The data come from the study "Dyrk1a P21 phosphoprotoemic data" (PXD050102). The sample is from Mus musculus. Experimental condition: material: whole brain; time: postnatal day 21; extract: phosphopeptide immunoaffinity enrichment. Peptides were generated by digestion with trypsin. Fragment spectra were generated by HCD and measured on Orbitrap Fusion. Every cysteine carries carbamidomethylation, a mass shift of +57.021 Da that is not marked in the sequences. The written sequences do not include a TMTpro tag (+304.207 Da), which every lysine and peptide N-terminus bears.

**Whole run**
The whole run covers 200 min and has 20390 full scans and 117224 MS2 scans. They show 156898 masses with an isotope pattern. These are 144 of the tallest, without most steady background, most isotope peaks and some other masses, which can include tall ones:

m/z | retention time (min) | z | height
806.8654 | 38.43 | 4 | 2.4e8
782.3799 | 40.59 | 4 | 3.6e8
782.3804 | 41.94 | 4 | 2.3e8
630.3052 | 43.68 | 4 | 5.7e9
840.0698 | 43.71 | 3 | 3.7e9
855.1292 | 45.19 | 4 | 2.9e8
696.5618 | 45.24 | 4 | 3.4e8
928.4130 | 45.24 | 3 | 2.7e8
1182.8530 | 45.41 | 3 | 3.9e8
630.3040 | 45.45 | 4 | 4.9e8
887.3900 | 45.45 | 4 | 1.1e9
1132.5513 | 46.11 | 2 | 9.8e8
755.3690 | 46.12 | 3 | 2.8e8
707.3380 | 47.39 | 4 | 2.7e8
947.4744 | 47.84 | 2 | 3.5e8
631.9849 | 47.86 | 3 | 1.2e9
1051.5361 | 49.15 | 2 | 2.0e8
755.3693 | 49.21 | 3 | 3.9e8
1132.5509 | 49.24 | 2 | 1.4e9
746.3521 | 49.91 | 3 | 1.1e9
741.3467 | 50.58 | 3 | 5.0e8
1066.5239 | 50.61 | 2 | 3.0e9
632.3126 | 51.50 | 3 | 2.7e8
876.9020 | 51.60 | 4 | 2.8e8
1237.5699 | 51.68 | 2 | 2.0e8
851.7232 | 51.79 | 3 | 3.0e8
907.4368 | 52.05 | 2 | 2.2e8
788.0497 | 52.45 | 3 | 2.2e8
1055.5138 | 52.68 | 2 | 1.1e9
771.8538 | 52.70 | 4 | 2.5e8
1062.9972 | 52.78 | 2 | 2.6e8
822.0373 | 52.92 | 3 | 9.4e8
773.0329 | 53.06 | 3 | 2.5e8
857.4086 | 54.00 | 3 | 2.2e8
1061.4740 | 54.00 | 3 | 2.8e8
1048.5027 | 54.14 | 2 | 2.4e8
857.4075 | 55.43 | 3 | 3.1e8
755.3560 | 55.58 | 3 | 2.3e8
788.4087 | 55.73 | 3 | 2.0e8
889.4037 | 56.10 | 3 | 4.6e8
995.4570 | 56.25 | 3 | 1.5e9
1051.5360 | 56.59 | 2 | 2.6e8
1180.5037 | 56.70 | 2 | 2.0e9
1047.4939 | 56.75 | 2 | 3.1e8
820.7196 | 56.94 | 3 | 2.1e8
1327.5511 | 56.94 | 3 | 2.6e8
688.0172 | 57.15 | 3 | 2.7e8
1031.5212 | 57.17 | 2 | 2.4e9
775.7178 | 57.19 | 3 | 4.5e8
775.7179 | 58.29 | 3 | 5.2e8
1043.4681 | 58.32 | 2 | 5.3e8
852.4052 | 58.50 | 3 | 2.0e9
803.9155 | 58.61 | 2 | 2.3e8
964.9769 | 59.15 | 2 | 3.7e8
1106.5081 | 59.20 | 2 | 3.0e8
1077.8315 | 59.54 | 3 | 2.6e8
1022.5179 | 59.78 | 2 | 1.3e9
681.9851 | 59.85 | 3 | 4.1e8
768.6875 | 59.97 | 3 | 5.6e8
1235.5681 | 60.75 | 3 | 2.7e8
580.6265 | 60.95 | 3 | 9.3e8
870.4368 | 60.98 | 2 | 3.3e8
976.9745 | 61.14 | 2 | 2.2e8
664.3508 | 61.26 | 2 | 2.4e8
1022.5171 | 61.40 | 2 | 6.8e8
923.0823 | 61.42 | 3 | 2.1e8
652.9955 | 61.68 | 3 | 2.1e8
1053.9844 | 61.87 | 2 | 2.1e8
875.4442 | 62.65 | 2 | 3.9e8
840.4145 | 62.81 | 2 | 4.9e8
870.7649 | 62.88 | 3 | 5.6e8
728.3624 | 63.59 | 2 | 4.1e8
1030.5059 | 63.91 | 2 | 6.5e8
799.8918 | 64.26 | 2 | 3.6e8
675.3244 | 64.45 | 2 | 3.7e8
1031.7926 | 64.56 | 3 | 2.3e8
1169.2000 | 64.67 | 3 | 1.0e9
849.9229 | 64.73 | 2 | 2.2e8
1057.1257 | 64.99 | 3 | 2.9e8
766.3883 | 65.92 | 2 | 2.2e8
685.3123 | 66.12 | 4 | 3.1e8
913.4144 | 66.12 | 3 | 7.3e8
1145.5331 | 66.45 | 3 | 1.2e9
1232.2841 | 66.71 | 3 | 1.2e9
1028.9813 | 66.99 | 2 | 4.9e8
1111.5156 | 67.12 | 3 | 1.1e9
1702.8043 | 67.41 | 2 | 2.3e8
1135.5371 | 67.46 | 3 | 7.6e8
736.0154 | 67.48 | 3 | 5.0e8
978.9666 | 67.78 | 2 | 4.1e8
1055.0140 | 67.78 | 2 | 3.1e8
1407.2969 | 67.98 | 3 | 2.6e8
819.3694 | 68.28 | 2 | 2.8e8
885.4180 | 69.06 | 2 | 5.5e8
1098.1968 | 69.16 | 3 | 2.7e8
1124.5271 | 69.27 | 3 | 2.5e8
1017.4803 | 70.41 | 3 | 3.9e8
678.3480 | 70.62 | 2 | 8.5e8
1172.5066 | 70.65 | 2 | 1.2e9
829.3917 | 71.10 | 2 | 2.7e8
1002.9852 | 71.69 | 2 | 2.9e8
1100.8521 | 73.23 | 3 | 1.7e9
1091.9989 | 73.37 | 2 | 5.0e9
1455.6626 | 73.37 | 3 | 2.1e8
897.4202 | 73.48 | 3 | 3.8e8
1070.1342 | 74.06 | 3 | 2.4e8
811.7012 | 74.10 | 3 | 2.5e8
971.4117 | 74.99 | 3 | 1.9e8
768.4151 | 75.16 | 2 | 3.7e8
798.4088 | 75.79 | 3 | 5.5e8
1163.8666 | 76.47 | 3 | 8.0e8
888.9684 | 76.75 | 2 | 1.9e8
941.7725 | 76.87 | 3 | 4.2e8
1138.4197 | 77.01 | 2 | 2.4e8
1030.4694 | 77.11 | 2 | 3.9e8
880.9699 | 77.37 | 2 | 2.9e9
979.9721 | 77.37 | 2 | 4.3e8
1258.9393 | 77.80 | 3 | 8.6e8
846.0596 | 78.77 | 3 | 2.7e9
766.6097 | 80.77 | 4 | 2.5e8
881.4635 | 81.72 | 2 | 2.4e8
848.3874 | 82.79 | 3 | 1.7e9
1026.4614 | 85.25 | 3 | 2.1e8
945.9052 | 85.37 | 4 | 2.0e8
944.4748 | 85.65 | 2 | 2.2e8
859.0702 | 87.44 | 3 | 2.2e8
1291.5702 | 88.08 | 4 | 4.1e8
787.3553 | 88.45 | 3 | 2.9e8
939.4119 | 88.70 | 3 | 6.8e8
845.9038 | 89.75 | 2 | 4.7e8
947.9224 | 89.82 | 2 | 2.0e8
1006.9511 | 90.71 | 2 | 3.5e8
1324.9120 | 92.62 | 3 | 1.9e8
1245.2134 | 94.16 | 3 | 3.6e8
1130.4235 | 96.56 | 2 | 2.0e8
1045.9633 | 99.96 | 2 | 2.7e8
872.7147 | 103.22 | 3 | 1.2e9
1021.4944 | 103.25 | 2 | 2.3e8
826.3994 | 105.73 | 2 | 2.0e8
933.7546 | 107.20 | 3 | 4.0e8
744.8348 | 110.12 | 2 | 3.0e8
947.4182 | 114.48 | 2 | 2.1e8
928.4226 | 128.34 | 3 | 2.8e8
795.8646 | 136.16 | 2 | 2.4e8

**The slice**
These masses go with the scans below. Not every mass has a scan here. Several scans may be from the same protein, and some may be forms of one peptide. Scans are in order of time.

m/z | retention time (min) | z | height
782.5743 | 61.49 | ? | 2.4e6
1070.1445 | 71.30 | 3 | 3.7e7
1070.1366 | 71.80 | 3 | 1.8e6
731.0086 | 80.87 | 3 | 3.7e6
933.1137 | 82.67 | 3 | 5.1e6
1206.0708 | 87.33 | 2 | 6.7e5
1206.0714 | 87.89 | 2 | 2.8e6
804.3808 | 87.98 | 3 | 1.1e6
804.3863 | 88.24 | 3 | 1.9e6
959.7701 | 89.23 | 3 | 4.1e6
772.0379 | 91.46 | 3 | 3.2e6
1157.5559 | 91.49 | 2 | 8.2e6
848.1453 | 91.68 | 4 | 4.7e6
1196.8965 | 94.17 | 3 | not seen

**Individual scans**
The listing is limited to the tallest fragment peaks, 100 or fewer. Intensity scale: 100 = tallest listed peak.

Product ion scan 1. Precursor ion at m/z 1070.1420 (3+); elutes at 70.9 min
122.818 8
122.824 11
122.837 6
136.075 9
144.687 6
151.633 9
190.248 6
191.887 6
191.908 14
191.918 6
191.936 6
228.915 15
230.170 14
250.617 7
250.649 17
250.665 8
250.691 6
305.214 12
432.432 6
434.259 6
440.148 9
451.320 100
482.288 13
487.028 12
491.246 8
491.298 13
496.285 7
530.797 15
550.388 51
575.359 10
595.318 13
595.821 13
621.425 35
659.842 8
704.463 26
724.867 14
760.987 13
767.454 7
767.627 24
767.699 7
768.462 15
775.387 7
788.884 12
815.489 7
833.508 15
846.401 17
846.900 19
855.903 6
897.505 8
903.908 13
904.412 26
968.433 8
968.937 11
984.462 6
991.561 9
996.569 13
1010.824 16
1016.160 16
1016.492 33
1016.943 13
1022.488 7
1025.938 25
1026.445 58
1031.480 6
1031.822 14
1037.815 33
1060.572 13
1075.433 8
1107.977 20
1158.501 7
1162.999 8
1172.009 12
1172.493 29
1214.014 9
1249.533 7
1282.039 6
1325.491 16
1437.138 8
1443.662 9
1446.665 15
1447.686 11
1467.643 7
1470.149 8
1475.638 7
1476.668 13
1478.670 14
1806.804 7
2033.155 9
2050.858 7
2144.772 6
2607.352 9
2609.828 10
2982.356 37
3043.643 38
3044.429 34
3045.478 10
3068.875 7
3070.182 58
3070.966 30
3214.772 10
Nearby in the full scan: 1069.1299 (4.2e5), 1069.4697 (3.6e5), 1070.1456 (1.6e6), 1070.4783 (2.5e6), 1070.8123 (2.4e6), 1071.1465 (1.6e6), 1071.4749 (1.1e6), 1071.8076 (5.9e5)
Candidate: NRPGYVS[Phospho]EEEEDDEDYEM[Oxidation]AVK
Confidence in the match: 99%
Fragment assignments: 451.320 -> y1; 1026.445 -> y14^2 isotope; 550.388 -> y2; 621.425 -> y3; 904.412 -> b13-H3PO4^2 isotope; 704.463 -> y4-CH4SO; 1025.938 -> y14^2; 846.900 -> b12-H3PO4^2 isotope; 846.401 -> b12-H3PO4^2; 768.462 -> y4; 833.508 -> y5-CH4SO; 903.908 -> b13-H3PO4^2; 996.569 -> y6-CH4SO; 595.821 -> b8-H3PO4^2 isotope; 595.318 -> b8-H3PO4^2; 1060.572 -> y6; 305.214 -> whole tag; 788.884 -> b11-H3PO4^2; 1172.009 -> b17-H3PO4^2; 968.937 -> b14-H3PO4^2 isotope; 575.359 -> b2; 440.148 -> internal YEM[Oxidation]; 136.075 -> Y immonium; 991.561 -> b6; 968.433 -> b14-H3PO4^2; 897.505 -> y5; 659.842 -> b9-H3PO4^2; 1806.804 -> b13-H3PO4; 2050.858 -> y14; 496.285 -> b6^2

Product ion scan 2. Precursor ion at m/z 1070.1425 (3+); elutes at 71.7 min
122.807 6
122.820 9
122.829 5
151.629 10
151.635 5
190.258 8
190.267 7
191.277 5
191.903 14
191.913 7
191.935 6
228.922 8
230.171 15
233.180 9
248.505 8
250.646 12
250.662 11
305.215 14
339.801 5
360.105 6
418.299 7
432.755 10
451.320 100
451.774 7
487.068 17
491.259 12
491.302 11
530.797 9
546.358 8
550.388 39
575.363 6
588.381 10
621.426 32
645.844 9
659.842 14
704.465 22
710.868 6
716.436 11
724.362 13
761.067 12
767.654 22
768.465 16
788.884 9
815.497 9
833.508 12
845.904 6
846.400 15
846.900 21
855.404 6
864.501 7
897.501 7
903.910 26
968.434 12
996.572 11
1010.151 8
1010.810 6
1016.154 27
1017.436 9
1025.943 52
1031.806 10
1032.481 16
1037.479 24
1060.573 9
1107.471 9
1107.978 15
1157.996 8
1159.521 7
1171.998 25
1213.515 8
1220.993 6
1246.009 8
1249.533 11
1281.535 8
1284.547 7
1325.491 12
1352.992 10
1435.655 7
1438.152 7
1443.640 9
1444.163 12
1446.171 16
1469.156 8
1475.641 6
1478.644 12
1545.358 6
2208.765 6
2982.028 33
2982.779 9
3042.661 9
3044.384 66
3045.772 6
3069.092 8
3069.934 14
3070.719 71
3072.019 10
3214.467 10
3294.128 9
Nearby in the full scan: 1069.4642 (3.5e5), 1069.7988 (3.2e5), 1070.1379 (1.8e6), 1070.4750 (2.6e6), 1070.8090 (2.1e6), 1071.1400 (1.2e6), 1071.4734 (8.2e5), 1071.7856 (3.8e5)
The same precursor as scan 1. The peaks in common include scan 1's b2, y1, y2, y3, y4, y5, y6 and y14^2.
Candidate: NRPGYVS[Phospho]EEEEDDEDYEM[Oxidation]AVK
Confidence in the match: 99%
Fragment assignments: 451.320 -> y1; 1025.943 -> y14^2; 550.388 -> y2; 621.426 -> y3; 903.910 -> b13-H3PO4^2; 1171.998 -> b17-H3PO4^2; 1037.479 -> p-H3PO4^3; 704.465 -> y4-CH4SO; 846.900 -> b12-H3PO4^2 isotope; 768.465 -> y4; 846.400 -> b12-H3PO4^2; 1107.978 -> b16-H3PO4^2 isotope; 659.842 -> b9-H3PO4^2; 305.215 -> whole tag; 724.362 -> b10-H3PO4^2; 833.508 -> y5-CH4SO; 968.434 -> b14-H3PO4^2; 996.572 -> y6-CH4SO; 530.797 -> y6^2; 1017.436 -> b14^2; 1107.471 -> b16-H3PO4^2; 788.884 -> b11-H3PO4^2; 1060.573 -> y6; 897.501 -> y5; 1220.993 -> b17^2; 575.363 -> b2; 360.105 -> internal EDD

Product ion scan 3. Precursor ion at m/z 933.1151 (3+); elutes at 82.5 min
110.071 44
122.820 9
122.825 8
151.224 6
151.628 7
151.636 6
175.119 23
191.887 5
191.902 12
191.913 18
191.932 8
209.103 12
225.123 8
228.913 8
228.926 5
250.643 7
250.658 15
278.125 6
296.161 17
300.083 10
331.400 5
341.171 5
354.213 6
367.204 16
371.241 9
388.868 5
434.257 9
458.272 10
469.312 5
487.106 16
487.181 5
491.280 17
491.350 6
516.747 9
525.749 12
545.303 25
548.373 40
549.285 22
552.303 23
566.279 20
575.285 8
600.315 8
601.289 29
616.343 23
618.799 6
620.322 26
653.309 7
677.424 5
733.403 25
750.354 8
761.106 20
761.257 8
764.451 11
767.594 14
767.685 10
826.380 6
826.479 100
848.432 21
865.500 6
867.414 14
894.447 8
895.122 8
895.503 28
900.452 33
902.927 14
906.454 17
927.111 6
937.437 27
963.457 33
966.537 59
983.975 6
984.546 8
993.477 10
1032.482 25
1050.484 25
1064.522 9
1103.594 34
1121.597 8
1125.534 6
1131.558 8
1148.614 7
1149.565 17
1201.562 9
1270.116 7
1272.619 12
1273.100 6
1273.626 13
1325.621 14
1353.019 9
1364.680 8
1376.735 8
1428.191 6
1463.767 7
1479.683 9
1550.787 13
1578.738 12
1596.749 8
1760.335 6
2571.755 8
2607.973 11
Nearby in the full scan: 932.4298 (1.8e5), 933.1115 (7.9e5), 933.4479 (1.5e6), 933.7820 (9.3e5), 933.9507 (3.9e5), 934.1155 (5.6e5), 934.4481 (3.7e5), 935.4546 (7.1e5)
Candidate: EDALDDSVSSSSVHAS[Phospho]PLASSPVR
Confidence in the match: 99%
Fragment assignments: 826.479 -> y8; 966.537 -> y10-H3PO4; 110.071 -> H immonium; 1103.594 -> y11-H3PO4; 963.457 -> b6; 900.452 -> p-H3PO4^3; 601.289 -> y11^2; 895.503 -> y9-H3PO4; 937.437 -> b16-H3PO4^2; 620.322 -> b3; 1050.484 -> b7; 1032.482 -> b7-H2O; 545.303 -> y5; 733.403 -> b4; 175.119 -> y1; 616.343 -> y6; 552.303 -> y11-H3PO4^2; 549.285 -> b2; 848.432 -> b5; 1149.565 -> b8; 867.414 -> b14^2; 902.927 -> b15^2; 1550.787 -> y16-H3PO4; 209.103 -> internal HA; 1578.738 -> b13-H2O; 993.477 -> y9; 458.272 -> y4; 1064.522 -> y10; 1479.683 -> b12-H2O; 434.257 -> b1; 371.241 -> y3; 1201.562 -> y11; 1131.558 -> b8-H2O; 1596.749 -> b13; 1376.735 -> y14-H3PO4; 750.354 -> y22^3; 1463.767 -> y15-H3PO4; 927.111 -> p-H2O^3; 354.213 -> y3-NH3; 983.975 -> y20-H3PO4^2

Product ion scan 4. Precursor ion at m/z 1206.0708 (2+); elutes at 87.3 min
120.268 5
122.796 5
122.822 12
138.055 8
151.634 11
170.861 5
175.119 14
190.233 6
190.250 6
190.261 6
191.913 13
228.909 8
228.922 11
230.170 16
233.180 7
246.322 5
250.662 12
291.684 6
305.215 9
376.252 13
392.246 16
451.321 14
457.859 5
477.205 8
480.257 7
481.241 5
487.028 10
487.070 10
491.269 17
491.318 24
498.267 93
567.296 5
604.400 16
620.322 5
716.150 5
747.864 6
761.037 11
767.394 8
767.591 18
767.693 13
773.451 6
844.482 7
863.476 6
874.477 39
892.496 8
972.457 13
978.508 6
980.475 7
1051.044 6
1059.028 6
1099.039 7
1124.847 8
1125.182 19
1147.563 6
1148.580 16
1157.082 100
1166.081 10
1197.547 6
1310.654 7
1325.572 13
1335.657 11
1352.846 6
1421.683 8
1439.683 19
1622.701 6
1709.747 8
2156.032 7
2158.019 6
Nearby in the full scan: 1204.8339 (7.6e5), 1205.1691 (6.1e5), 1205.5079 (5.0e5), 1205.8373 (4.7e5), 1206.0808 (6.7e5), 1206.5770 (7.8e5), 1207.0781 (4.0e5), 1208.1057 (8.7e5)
Candidate: SVLSGDDSTGSEPPLS[Phospho]PPER
Confidence in the match: 99%
Fragment assignments: 1157.082 -> p-H3PO4^2; 498.267 -> y4; 874.477 -> y8-H3PO4; 491.318 -> b2; 1439.683 -> b12; 1148.580 -> b9-H2O; 604.400 -> b3; 392.246 -> b1; 175.119 -> y1; 972.457 -> y8; 1335.657 -> y13-H3PO4; 305.215 -> whole tag; 1421.683 -> b12-H2O; 480.257 -> y4-H2O; 863.476 -> b6; 1197.547 -> p-NH3^2; 978.508 -> b7; 481.241 -> y4-NH3

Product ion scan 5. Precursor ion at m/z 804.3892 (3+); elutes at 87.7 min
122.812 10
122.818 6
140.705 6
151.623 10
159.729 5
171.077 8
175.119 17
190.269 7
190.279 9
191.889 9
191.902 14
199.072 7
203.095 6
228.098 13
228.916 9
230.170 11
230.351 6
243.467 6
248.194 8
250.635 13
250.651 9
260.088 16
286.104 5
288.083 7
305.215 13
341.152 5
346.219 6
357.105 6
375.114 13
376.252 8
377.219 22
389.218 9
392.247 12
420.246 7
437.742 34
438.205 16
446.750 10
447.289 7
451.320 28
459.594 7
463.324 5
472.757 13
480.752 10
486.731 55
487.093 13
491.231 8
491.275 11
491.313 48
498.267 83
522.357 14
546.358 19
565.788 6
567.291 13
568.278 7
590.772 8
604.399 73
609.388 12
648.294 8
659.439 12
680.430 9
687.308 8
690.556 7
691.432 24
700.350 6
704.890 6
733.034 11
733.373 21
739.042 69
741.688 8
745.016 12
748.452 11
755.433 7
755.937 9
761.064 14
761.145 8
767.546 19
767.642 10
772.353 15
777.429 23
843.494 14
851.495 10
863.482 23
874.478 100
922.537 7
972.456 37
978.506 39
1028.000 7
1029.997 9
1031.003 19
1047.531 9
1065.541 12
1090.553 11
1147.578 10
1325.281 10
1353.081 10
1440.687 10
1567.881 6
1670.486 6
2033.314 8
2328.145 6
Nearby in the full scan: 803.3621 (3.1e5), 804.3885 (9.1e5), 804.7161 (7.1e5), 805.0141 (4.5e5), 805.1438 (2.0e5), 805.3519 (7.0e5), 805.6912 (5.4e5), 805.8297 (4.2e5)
The same neutral mass as scan 4, in a different charge state and at about the same time. Shared peaks include that scan's b1, b2, b3, b6, b7, y1, y4 and y8.
Candidate: SVLSGDDSTGSEPPLS[Phospho]PPER
Confidence in the match: 90%
Fragment assignments: 874.478 -> y8-H3PO4; 498.267 -> y4; 604.399 -> b3; 486.731 -> y8^2; 491.313 -> b2; 978.506 -> b7; 972.456 -> y8; 437.742 -> y8-H3PO4^2; 691.432 -> b4; 777.429 -> y7-H3PO4; 863.482 -> b6; 175.119 -> y1; 260.088 -> internal SGD; 438.205 -> y7^2; 375.114 -> internal SGDD; 567.291 -> y5-H3PO4; 305.215 -> whole tag; 1065.541 -> b8; 392.247 -> b1; 1090.553 -> y10-H3PO4; 748.452 -> b5; 1147.578 -> y11-H3PO4; 389.218 -> y7-H3PO4^2; 1047.531 -> b8-H2O; 288.083 -> internal GDD; 463.324 -> a2

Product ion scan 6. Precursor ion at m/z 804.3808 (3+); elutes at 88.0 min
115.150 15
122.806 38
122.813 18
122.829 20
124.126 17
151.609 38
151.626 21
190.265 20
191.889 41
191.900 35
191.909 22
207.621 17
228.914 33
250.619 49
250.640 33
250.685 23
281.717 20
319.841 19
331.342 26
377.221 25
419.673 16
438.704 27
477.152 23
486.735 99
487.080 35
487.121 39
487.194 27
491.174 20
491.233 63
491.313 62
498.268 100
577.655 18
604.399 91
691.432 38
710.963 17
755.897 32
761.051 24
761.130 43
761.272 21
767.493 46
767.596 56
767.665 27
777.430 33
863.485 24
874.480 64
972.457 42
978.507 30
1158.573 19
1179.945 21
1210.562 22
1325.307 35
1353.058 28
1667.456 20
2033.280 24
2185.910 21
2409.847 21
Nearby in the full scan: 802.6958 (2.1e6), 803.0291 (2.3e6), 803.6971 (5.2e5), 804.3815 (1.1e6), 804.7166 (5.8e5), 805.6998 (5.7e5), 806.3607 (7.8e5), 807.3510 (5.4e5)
Same neutral mass as scan 4, in a different charge state. The peaks in common include that scan's b2, b3, b6, b7, y4 and y8.
Candidate: SVLSGDDSTGSEPPLS[Phospho]PPER
Confidence in the match: 90%
Fragment assignments: 498.268 -> y4; 486.735 -> y8^2; 604.399 -> b3; 874.480 -> y8-H3PO4; 491.313 -> b2; 972.457 -> y8; 691.432 -> b4; 777.430 -> y7-H3PO4; 978.507 -> b7; 863.485 -> b6

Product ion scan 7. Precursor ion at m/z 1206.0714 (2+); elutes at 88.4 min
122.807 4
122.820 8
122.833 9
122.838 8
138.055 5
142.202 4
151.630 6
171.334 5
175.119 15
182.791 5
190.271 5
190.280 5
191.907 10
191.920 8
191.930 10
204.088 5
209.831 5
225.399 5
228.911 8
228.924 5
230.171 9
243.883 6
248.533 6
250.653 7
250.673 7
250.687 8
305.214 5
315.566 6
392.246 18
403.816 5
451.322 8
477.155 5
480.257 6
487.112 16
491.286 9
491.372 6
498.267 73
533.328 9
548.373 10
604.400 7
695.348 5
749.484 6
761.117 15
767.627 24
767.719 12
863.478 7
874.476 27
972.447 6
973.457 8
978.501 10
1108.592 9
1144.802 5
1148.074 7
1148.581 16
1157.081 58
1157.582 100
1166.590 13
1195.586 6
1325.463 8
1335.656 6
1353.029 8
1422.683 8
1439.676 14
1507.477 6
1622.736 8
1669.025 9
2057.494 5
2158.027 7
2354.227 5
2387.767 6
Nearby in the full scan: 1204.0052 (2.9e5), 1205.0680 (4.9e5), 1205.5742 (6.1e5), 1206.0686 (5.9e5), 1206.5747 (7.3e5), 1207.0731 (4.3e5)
The same precursor as scan 4. Recurring here: scan 4's b1, b3, b6, b7, b12, y1, y4 and y8.
Candidate: SVLSGDDSTGSEPPLS[Phospho]PPER
Confidence in the match: 90%
Fragment assignments: 1157.582 -> p-H3PO4^2 isotope; 498.267 -> y4; 1157.081 -> p-H3PO4^2; 874.476 -> y8-H3PO4; 392.246 -> b1; 1148.581 -> b9-H2O; 175.119 -> y1; 1439.676 -> b12; 1166.590 -> b9; 978.501 -> b7; 1622.736 -> y16-H3PO4; 863.478 -> b6; 604.400 -> b3; 1335.656 -> y13-H3PO4; 480.257 -> y4-H2O; 972.447 -> y8; 305.214 -> whole tag

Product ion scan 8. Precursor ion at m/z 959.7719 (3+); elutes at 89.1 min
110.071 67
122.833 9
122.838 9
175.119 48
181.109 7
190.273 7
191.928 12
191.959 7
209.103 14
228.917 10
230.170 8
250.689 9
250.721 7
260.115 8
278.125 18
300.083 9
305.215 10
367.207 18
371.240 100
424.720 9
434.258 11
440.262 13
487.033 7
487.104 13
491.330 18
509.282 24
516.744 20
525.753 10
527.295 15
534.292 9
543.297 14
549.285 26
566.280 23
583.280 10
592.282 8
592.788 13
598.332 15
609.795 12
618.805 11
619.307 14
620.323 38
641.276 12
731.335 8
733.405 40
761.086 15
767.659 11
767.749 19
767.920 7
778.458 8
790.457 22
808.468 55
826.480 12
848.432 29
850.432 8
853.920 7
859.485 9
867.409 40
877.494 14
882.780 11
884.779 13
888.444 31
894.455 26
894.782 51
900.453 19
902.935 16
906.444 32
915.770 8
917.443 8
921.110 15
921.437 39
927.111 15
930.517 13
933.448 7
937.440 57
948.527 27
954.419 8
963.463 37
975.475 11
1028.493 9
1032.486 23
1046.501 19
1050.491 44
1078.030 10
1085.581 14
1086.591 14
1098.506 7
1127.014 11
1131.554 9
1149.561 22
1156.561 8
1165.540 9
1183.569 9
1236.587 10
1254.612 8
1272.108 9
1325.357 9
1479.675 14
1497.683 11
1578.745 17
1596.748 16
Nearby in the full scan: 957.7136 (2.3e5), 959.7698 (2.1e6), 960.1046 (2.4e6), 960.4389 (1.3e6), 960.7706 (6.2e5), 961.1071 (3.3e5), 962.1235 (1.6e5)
Against scan 3, this peptide measures about 79.97 Da heavier. The peaks in common include that scan's b6, b7, b8, b13, b14^2, b15^2, y1 and y3. Shifted by that mass, divided by the ion's charge: that scan's y8 to 906.444, y11^2 to 641.276.
Candidate: EDALDDSVSSSSVHAS[Phospho]PLASS[Phospho]PVR
Confidence in the match: 98%
Fragment assignments: 371.240 -> y3; 110.071 -> H immonium; 937.440 -> b16-H3PO4^2; 808.468 -> y8-H3PO4; 175.119 -> y1; 1050.491 -> b7; 867.409 -> b14^2; 733.405 -> b4; 620.323 -> b3; 963.463 -> b6; 906.444 -> y8; 888.444 -> y8-H2O; 848.432 -> b5; 549.285 -> b2; 1032.486 -> b7-H2O; 1149.561 -> b8; 1046.501 -> y10-H3PO4; 1578.745 -> b13-H2O; 902.935 -> b15^2; 1596.748 -> b13; 527.295 -> y5-H3PO4; 927.111 -> p-H3PO4^3; 598.332 -> y6-H3PO4; 1479.675 -> b12-H2O; 209.103 -> internal HA; 440.262 -> y4-H3PO4; 641.276 -> y11^2; 434.258 -> b1; 1497.683 -> b12; 975.475 -> y9-H3PO4; 1127.014 -> b19^2; 1236.587 -> b9; 1078.030 -> b19-H3PO4^2; 305.215 -> whole tag; 1131.554 -> b8-H2O; 1183.569 -> y11-H3PO4; 592.282 -> y11-H3PO4^2; 181.109 -> internal HA-CO

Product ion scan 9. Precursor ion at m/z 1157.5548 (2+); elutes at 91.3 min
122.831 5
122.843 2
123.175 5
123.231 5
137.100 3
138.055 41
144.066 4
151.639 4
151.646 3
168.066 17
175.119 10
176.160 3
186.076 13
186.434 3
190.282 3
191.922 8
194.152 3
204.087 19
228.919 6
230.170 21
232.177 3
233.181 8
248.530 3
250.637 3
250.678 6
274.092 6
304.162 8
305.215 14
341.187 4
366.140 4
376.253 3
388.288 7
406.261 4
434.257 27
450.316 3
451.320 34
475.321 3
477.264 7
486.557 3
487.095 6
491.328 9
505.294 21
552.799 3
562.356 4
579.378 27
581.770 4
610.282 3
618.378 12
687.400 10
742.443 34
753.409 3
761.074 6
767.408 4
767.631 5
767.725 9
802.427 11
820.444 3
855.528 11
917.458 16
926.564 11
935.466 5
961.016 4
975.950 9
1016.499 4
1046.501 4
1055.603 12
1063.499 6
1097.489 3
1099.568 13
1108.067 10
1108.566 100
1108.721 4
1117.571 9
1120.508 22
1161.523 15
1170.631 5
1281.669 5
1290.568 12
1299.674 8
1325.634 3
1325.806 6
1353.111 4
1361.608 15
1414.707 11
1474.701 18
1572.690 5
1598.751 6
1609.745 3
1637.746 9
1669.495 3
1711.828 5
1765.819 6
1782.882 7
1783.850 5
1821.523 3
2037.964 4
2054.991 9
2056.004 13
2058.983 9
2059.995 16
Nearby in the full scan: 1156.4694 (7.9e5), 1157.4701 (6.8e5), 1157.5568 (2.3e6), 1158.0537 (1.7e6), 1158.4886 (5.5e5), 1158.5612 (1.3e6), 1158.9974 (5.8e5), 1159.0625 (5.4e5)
Candidate: EAIS[Phospho]DDEDEALYQK
Confidence in the match: 99%
Fragment assignments: 1108.566 -> p-H3PO4^2; 742.443 -> y3; 451.320 -> y1; 434.257 -> b1; 579.378 -> y2; 505.294 -> b2; 917.458 -> b6-H3PO4; 1361.608 -> b10-H3PO4; 1161.523 -> b8-H3PO4; 305.215 -> whole tag; 618.378 -> b3; 1055.603 -> y6; 1290.568 -> b9-H3PO4; 802.427 -> b5-H3PO4; 926.564 -> y5; 855.528 -> y4; 1414.707 -> y9; 687.400 -> b4-H3PO4; 1637.746 -> b12-H3PO4; 1299.674 -> y8; 1782.882 -> y13-H3PO4; 1765.819 -> b13-H3PO4; 1598.751 -> y11-H3PO4; 1281.669 -> y8-H2O; 1170.631 -> y7; 1711.828 -> y12-H3PO4; 1046.501 -> b7-H3PO4; 562.356 -> y2-NH3; 406.261 -> a1

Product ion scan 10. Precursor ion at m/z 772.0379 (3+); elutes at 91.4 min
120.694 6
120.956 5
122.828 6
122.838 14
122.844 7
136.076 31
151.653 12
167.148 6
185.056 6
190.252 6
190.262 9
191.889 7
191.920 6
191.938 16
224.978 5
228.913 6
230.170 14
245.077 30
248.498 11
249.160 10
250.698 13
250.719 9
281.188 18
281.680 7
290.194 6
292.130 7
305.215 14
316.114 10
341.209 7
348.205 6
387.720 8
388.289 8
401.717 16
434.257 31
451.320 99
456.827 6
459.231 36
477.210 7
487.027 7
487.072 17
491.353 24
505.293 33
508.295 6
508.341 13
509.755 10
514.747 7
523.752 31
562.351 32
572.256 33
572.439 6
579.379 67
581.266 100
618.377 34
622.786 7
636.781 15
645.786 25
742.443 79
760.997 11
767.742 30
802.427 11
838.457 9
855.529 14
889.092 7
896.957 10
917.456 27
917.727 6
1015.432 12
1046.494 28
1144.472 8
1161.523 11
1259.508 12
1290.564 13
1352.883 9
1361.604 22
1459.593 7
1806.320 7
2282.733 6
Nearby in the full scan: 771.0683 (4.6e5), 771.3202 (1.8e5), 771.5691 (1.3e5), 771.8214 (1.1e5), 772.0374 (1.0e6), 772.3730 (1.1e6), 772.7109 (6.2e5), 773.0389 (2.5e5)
The same neutral mass as scan 9, in a different charge state and at about the same time. Shared peaks include scan 9's b1, b2, b3, y1, y2, y3 and y4.
Candidate: EAIS[Phospho]DDEDEALYQK
Confidence in the match: 99%
Fragment assignments: 451.320 -> y1; 742.443 -> y3; 579.379 -> y2; 618.377 -> b3; 505.293 -> b2; 562.351 -> y2-NH3; 136.076 -> Y immonium; 434.257 -> b1; 245.077 -> internal DE; 1046.494 -> b7-H3PO4; 917.456 -> b6-H3PO4; 1361.604 -> b10-H3PO4; 855.529 -> y4; 305.215 -> whole tag; 1290.564 -> b9-H3PO4; 1259.508 -> b8; 1015.432 -> b6; 1161.523 -> b8-H3PO4; 802.427 -> b5-H3PO4; 316.114 -> internal DEA; 1144.472 -> b7; 292.130 -> internal YQ; 1459.593 -> b10; 281.680 -> y2-NH3^2; 290.194 -> y2^2

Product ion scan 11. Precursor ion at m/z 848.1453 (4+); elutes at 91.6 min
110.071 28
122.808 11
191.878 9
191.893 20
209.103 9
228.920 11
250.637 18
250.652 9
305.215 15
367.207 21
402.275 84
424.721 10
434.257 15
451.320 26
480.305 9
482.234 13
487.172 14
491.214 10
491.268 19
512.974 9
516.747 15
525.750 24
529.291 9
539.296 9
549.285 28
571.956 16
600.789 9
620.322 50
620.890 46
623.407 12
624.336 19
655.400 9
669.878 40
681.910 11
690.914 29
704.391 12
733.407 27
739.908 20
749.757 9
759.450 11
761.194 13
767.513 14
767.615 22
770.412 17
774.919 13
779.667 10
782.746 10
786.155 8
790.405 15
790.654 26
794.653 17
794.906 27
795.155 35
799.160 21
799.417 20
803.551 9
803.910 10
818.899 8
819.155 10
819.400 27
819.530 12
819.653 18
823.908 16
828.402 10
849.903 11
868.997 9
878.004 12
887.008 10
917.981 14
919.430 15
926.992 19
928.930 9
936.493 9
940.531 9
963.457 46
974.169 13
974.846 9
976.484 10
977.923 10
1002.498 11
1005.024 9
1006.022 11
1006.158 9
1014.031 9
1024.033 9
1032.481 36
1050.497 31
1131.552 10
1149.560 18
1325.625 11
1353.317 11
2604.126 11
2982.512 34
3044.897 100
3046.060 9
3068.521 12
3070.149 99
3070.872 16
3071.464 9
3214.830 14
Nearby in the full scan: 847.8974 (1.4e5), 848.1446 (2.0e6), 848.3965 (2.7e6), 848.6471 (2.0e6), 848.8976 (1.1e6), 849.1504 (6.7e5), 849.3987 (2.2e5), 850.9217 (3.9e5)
Candidate: EDALDDSVSSSS[Phospho]VHAS[Phospho]PLASS[Phospho]PVRK
Confidence in the match: 25%
Could also be: EDALDDSVSSS[Phospho]SVHAS[Phospho]PLASS[Phospho]PVRK 20%; EDALDDSVSS[Phospho]SSVHAS[Phospho]PLASS[Phospho]PVRK 20%; EDALDDSVSSSS[Phospho]VHAS[Phospho]PLAS[Phospho]SPVRK 10%
Fragment assignments for the leading candidate: 402.275 -> y4^2; 620.322 -> b3; 963.457 -> b6; 620.890 -> y9-H3PO4^2; 669.878 -> y9^2; 1032.481 -> b7-H2O; 1050.497 -> b7; 549.285 -> b2; 110.071 -> H immonium; 733.407 -> b4; 451.320 -> y1; 739.908 -> y11-H3PO4^2; 1149.560 -> b8; 571.956 -> y12^3; 434.257 -> b1; 305.215 -> whole tag; 704.391 -> y10-H3PO4^2; 1131.552 -> b8-H2O; 529.291 -> y6^2; 803.551 -> y4; 480.305 -> y6-H3PO4^2

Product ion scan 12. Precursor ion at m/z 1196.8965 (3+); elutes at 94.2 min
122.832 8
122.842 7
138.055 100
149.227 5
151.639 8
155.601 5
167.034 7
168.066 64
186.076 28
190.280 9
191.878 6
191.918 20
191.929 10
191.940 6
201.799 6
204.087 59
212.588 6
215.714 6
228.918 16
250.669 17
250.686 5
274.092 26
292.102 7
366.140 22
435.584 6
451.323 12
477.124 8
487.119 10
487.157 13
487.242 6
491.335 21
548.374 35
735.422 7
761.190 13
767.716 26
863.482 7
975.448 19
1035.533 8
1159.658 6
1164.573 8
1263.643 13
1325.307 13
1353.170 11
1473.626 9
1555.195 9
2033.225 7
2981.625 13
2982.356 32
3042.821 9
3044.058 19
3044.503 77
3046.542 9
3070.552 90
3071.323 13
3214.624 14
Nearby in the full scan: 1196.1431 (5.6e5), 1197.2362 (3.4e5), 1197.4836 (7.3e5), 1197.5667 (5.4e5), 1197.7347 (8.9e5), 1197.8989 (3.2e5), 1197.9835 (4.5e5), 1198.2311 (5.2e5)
Candidate: TDLTQGDEVIDTTSEAGETSSTSETT[Phospho]PK
Confidence in the match: 50%
Could also be: TDLTQGDEVIDTTSEAGETSSTSET[Phospho]TPK 10%; TDLTQGDEVIDTTSEAGETSSTS[Phospho]ETTPK 5%; TDLTQGDEVIDTTSEAGETSS[Phospho]TSETTPK 5%
Fragment assignments for the leading candidate: 548.374 -> y2; 1263.643 -> b9; 451.323 -> y1; 1035.533 -> b7; 1164.573 -> b8; 735.422 -> b4; 863.482 -> b5

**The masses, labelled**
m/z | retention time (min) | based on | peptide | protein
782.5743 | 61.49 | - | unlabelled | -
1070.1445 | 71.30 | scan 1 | NRPGYVS[Phospho]EEEEDDEDYEM[Oxidation]AVK | Ranbp2
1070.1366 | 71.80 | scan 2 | NRPGYVS[Phospho]EEEEDDEDYEM[Oxidation]AVK | Ranbp2
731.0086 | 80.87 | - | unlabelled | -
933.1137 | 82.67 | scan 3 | EDALDDSVSSSSVHAS[Phospho]PLASSPVR | Ranbp2
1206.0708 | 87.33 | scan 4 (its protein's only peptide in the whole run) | SVLSGDDSTGSEPPLS[Phospho]PPER | Kcnc2 (rests on one peptide)
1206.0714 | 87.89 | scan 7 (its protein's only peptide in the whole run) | SVLSGDDSTGSEPPLS[Phospho]PPER | Kcnc2 (rests on one peptide)
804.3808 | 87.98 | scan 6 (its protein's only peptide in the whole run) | SVLSGDDSTGSEPPLS[Phospho]PPER | Kcnc2 (rests on one peptide)
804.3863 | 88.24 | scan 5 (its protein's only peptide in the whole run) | SVLSGDDSTGSEPPLS[Phospho]PPER | Kcnc2 (rests on one peptide)
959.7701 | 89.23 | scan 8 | EDALDDSVSSSSVHAS[Phospho]PLASS[Phospho]PVR | Ranbp2
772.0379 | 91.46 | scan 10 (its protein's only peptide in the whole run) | EAIS[Phospho]DDEDEALYQK | Tango6 (rests on one peptide)
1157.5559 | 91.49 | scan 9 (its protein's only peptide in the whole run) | EAIS[Phospho]DDEDEALYQK | Tango6 (rests on one peptide)
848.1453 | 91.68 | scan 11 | EDALDDSVSSSS[Phospho]VHAS[Phospho]PLASS[Phospho]PVRK (only a guess) | Ranbp2, if the peptide is right
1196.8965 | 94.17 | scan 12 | TDLTQGDEVIDTTSEAGETSSTSETT[Phospho]PK (uncertain) | Ranbp2, if the peptide is right

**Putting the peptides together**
- Scans 1, 2, 3 and 8: 2 peptides of E3 SUMO-protein ligase RanBP2 (Ranbp2, Q9ERU9). These scans cover residues 2068-2091 and 2499-2519 of its 3053 residues. Scans 11 and 12 may belong here too.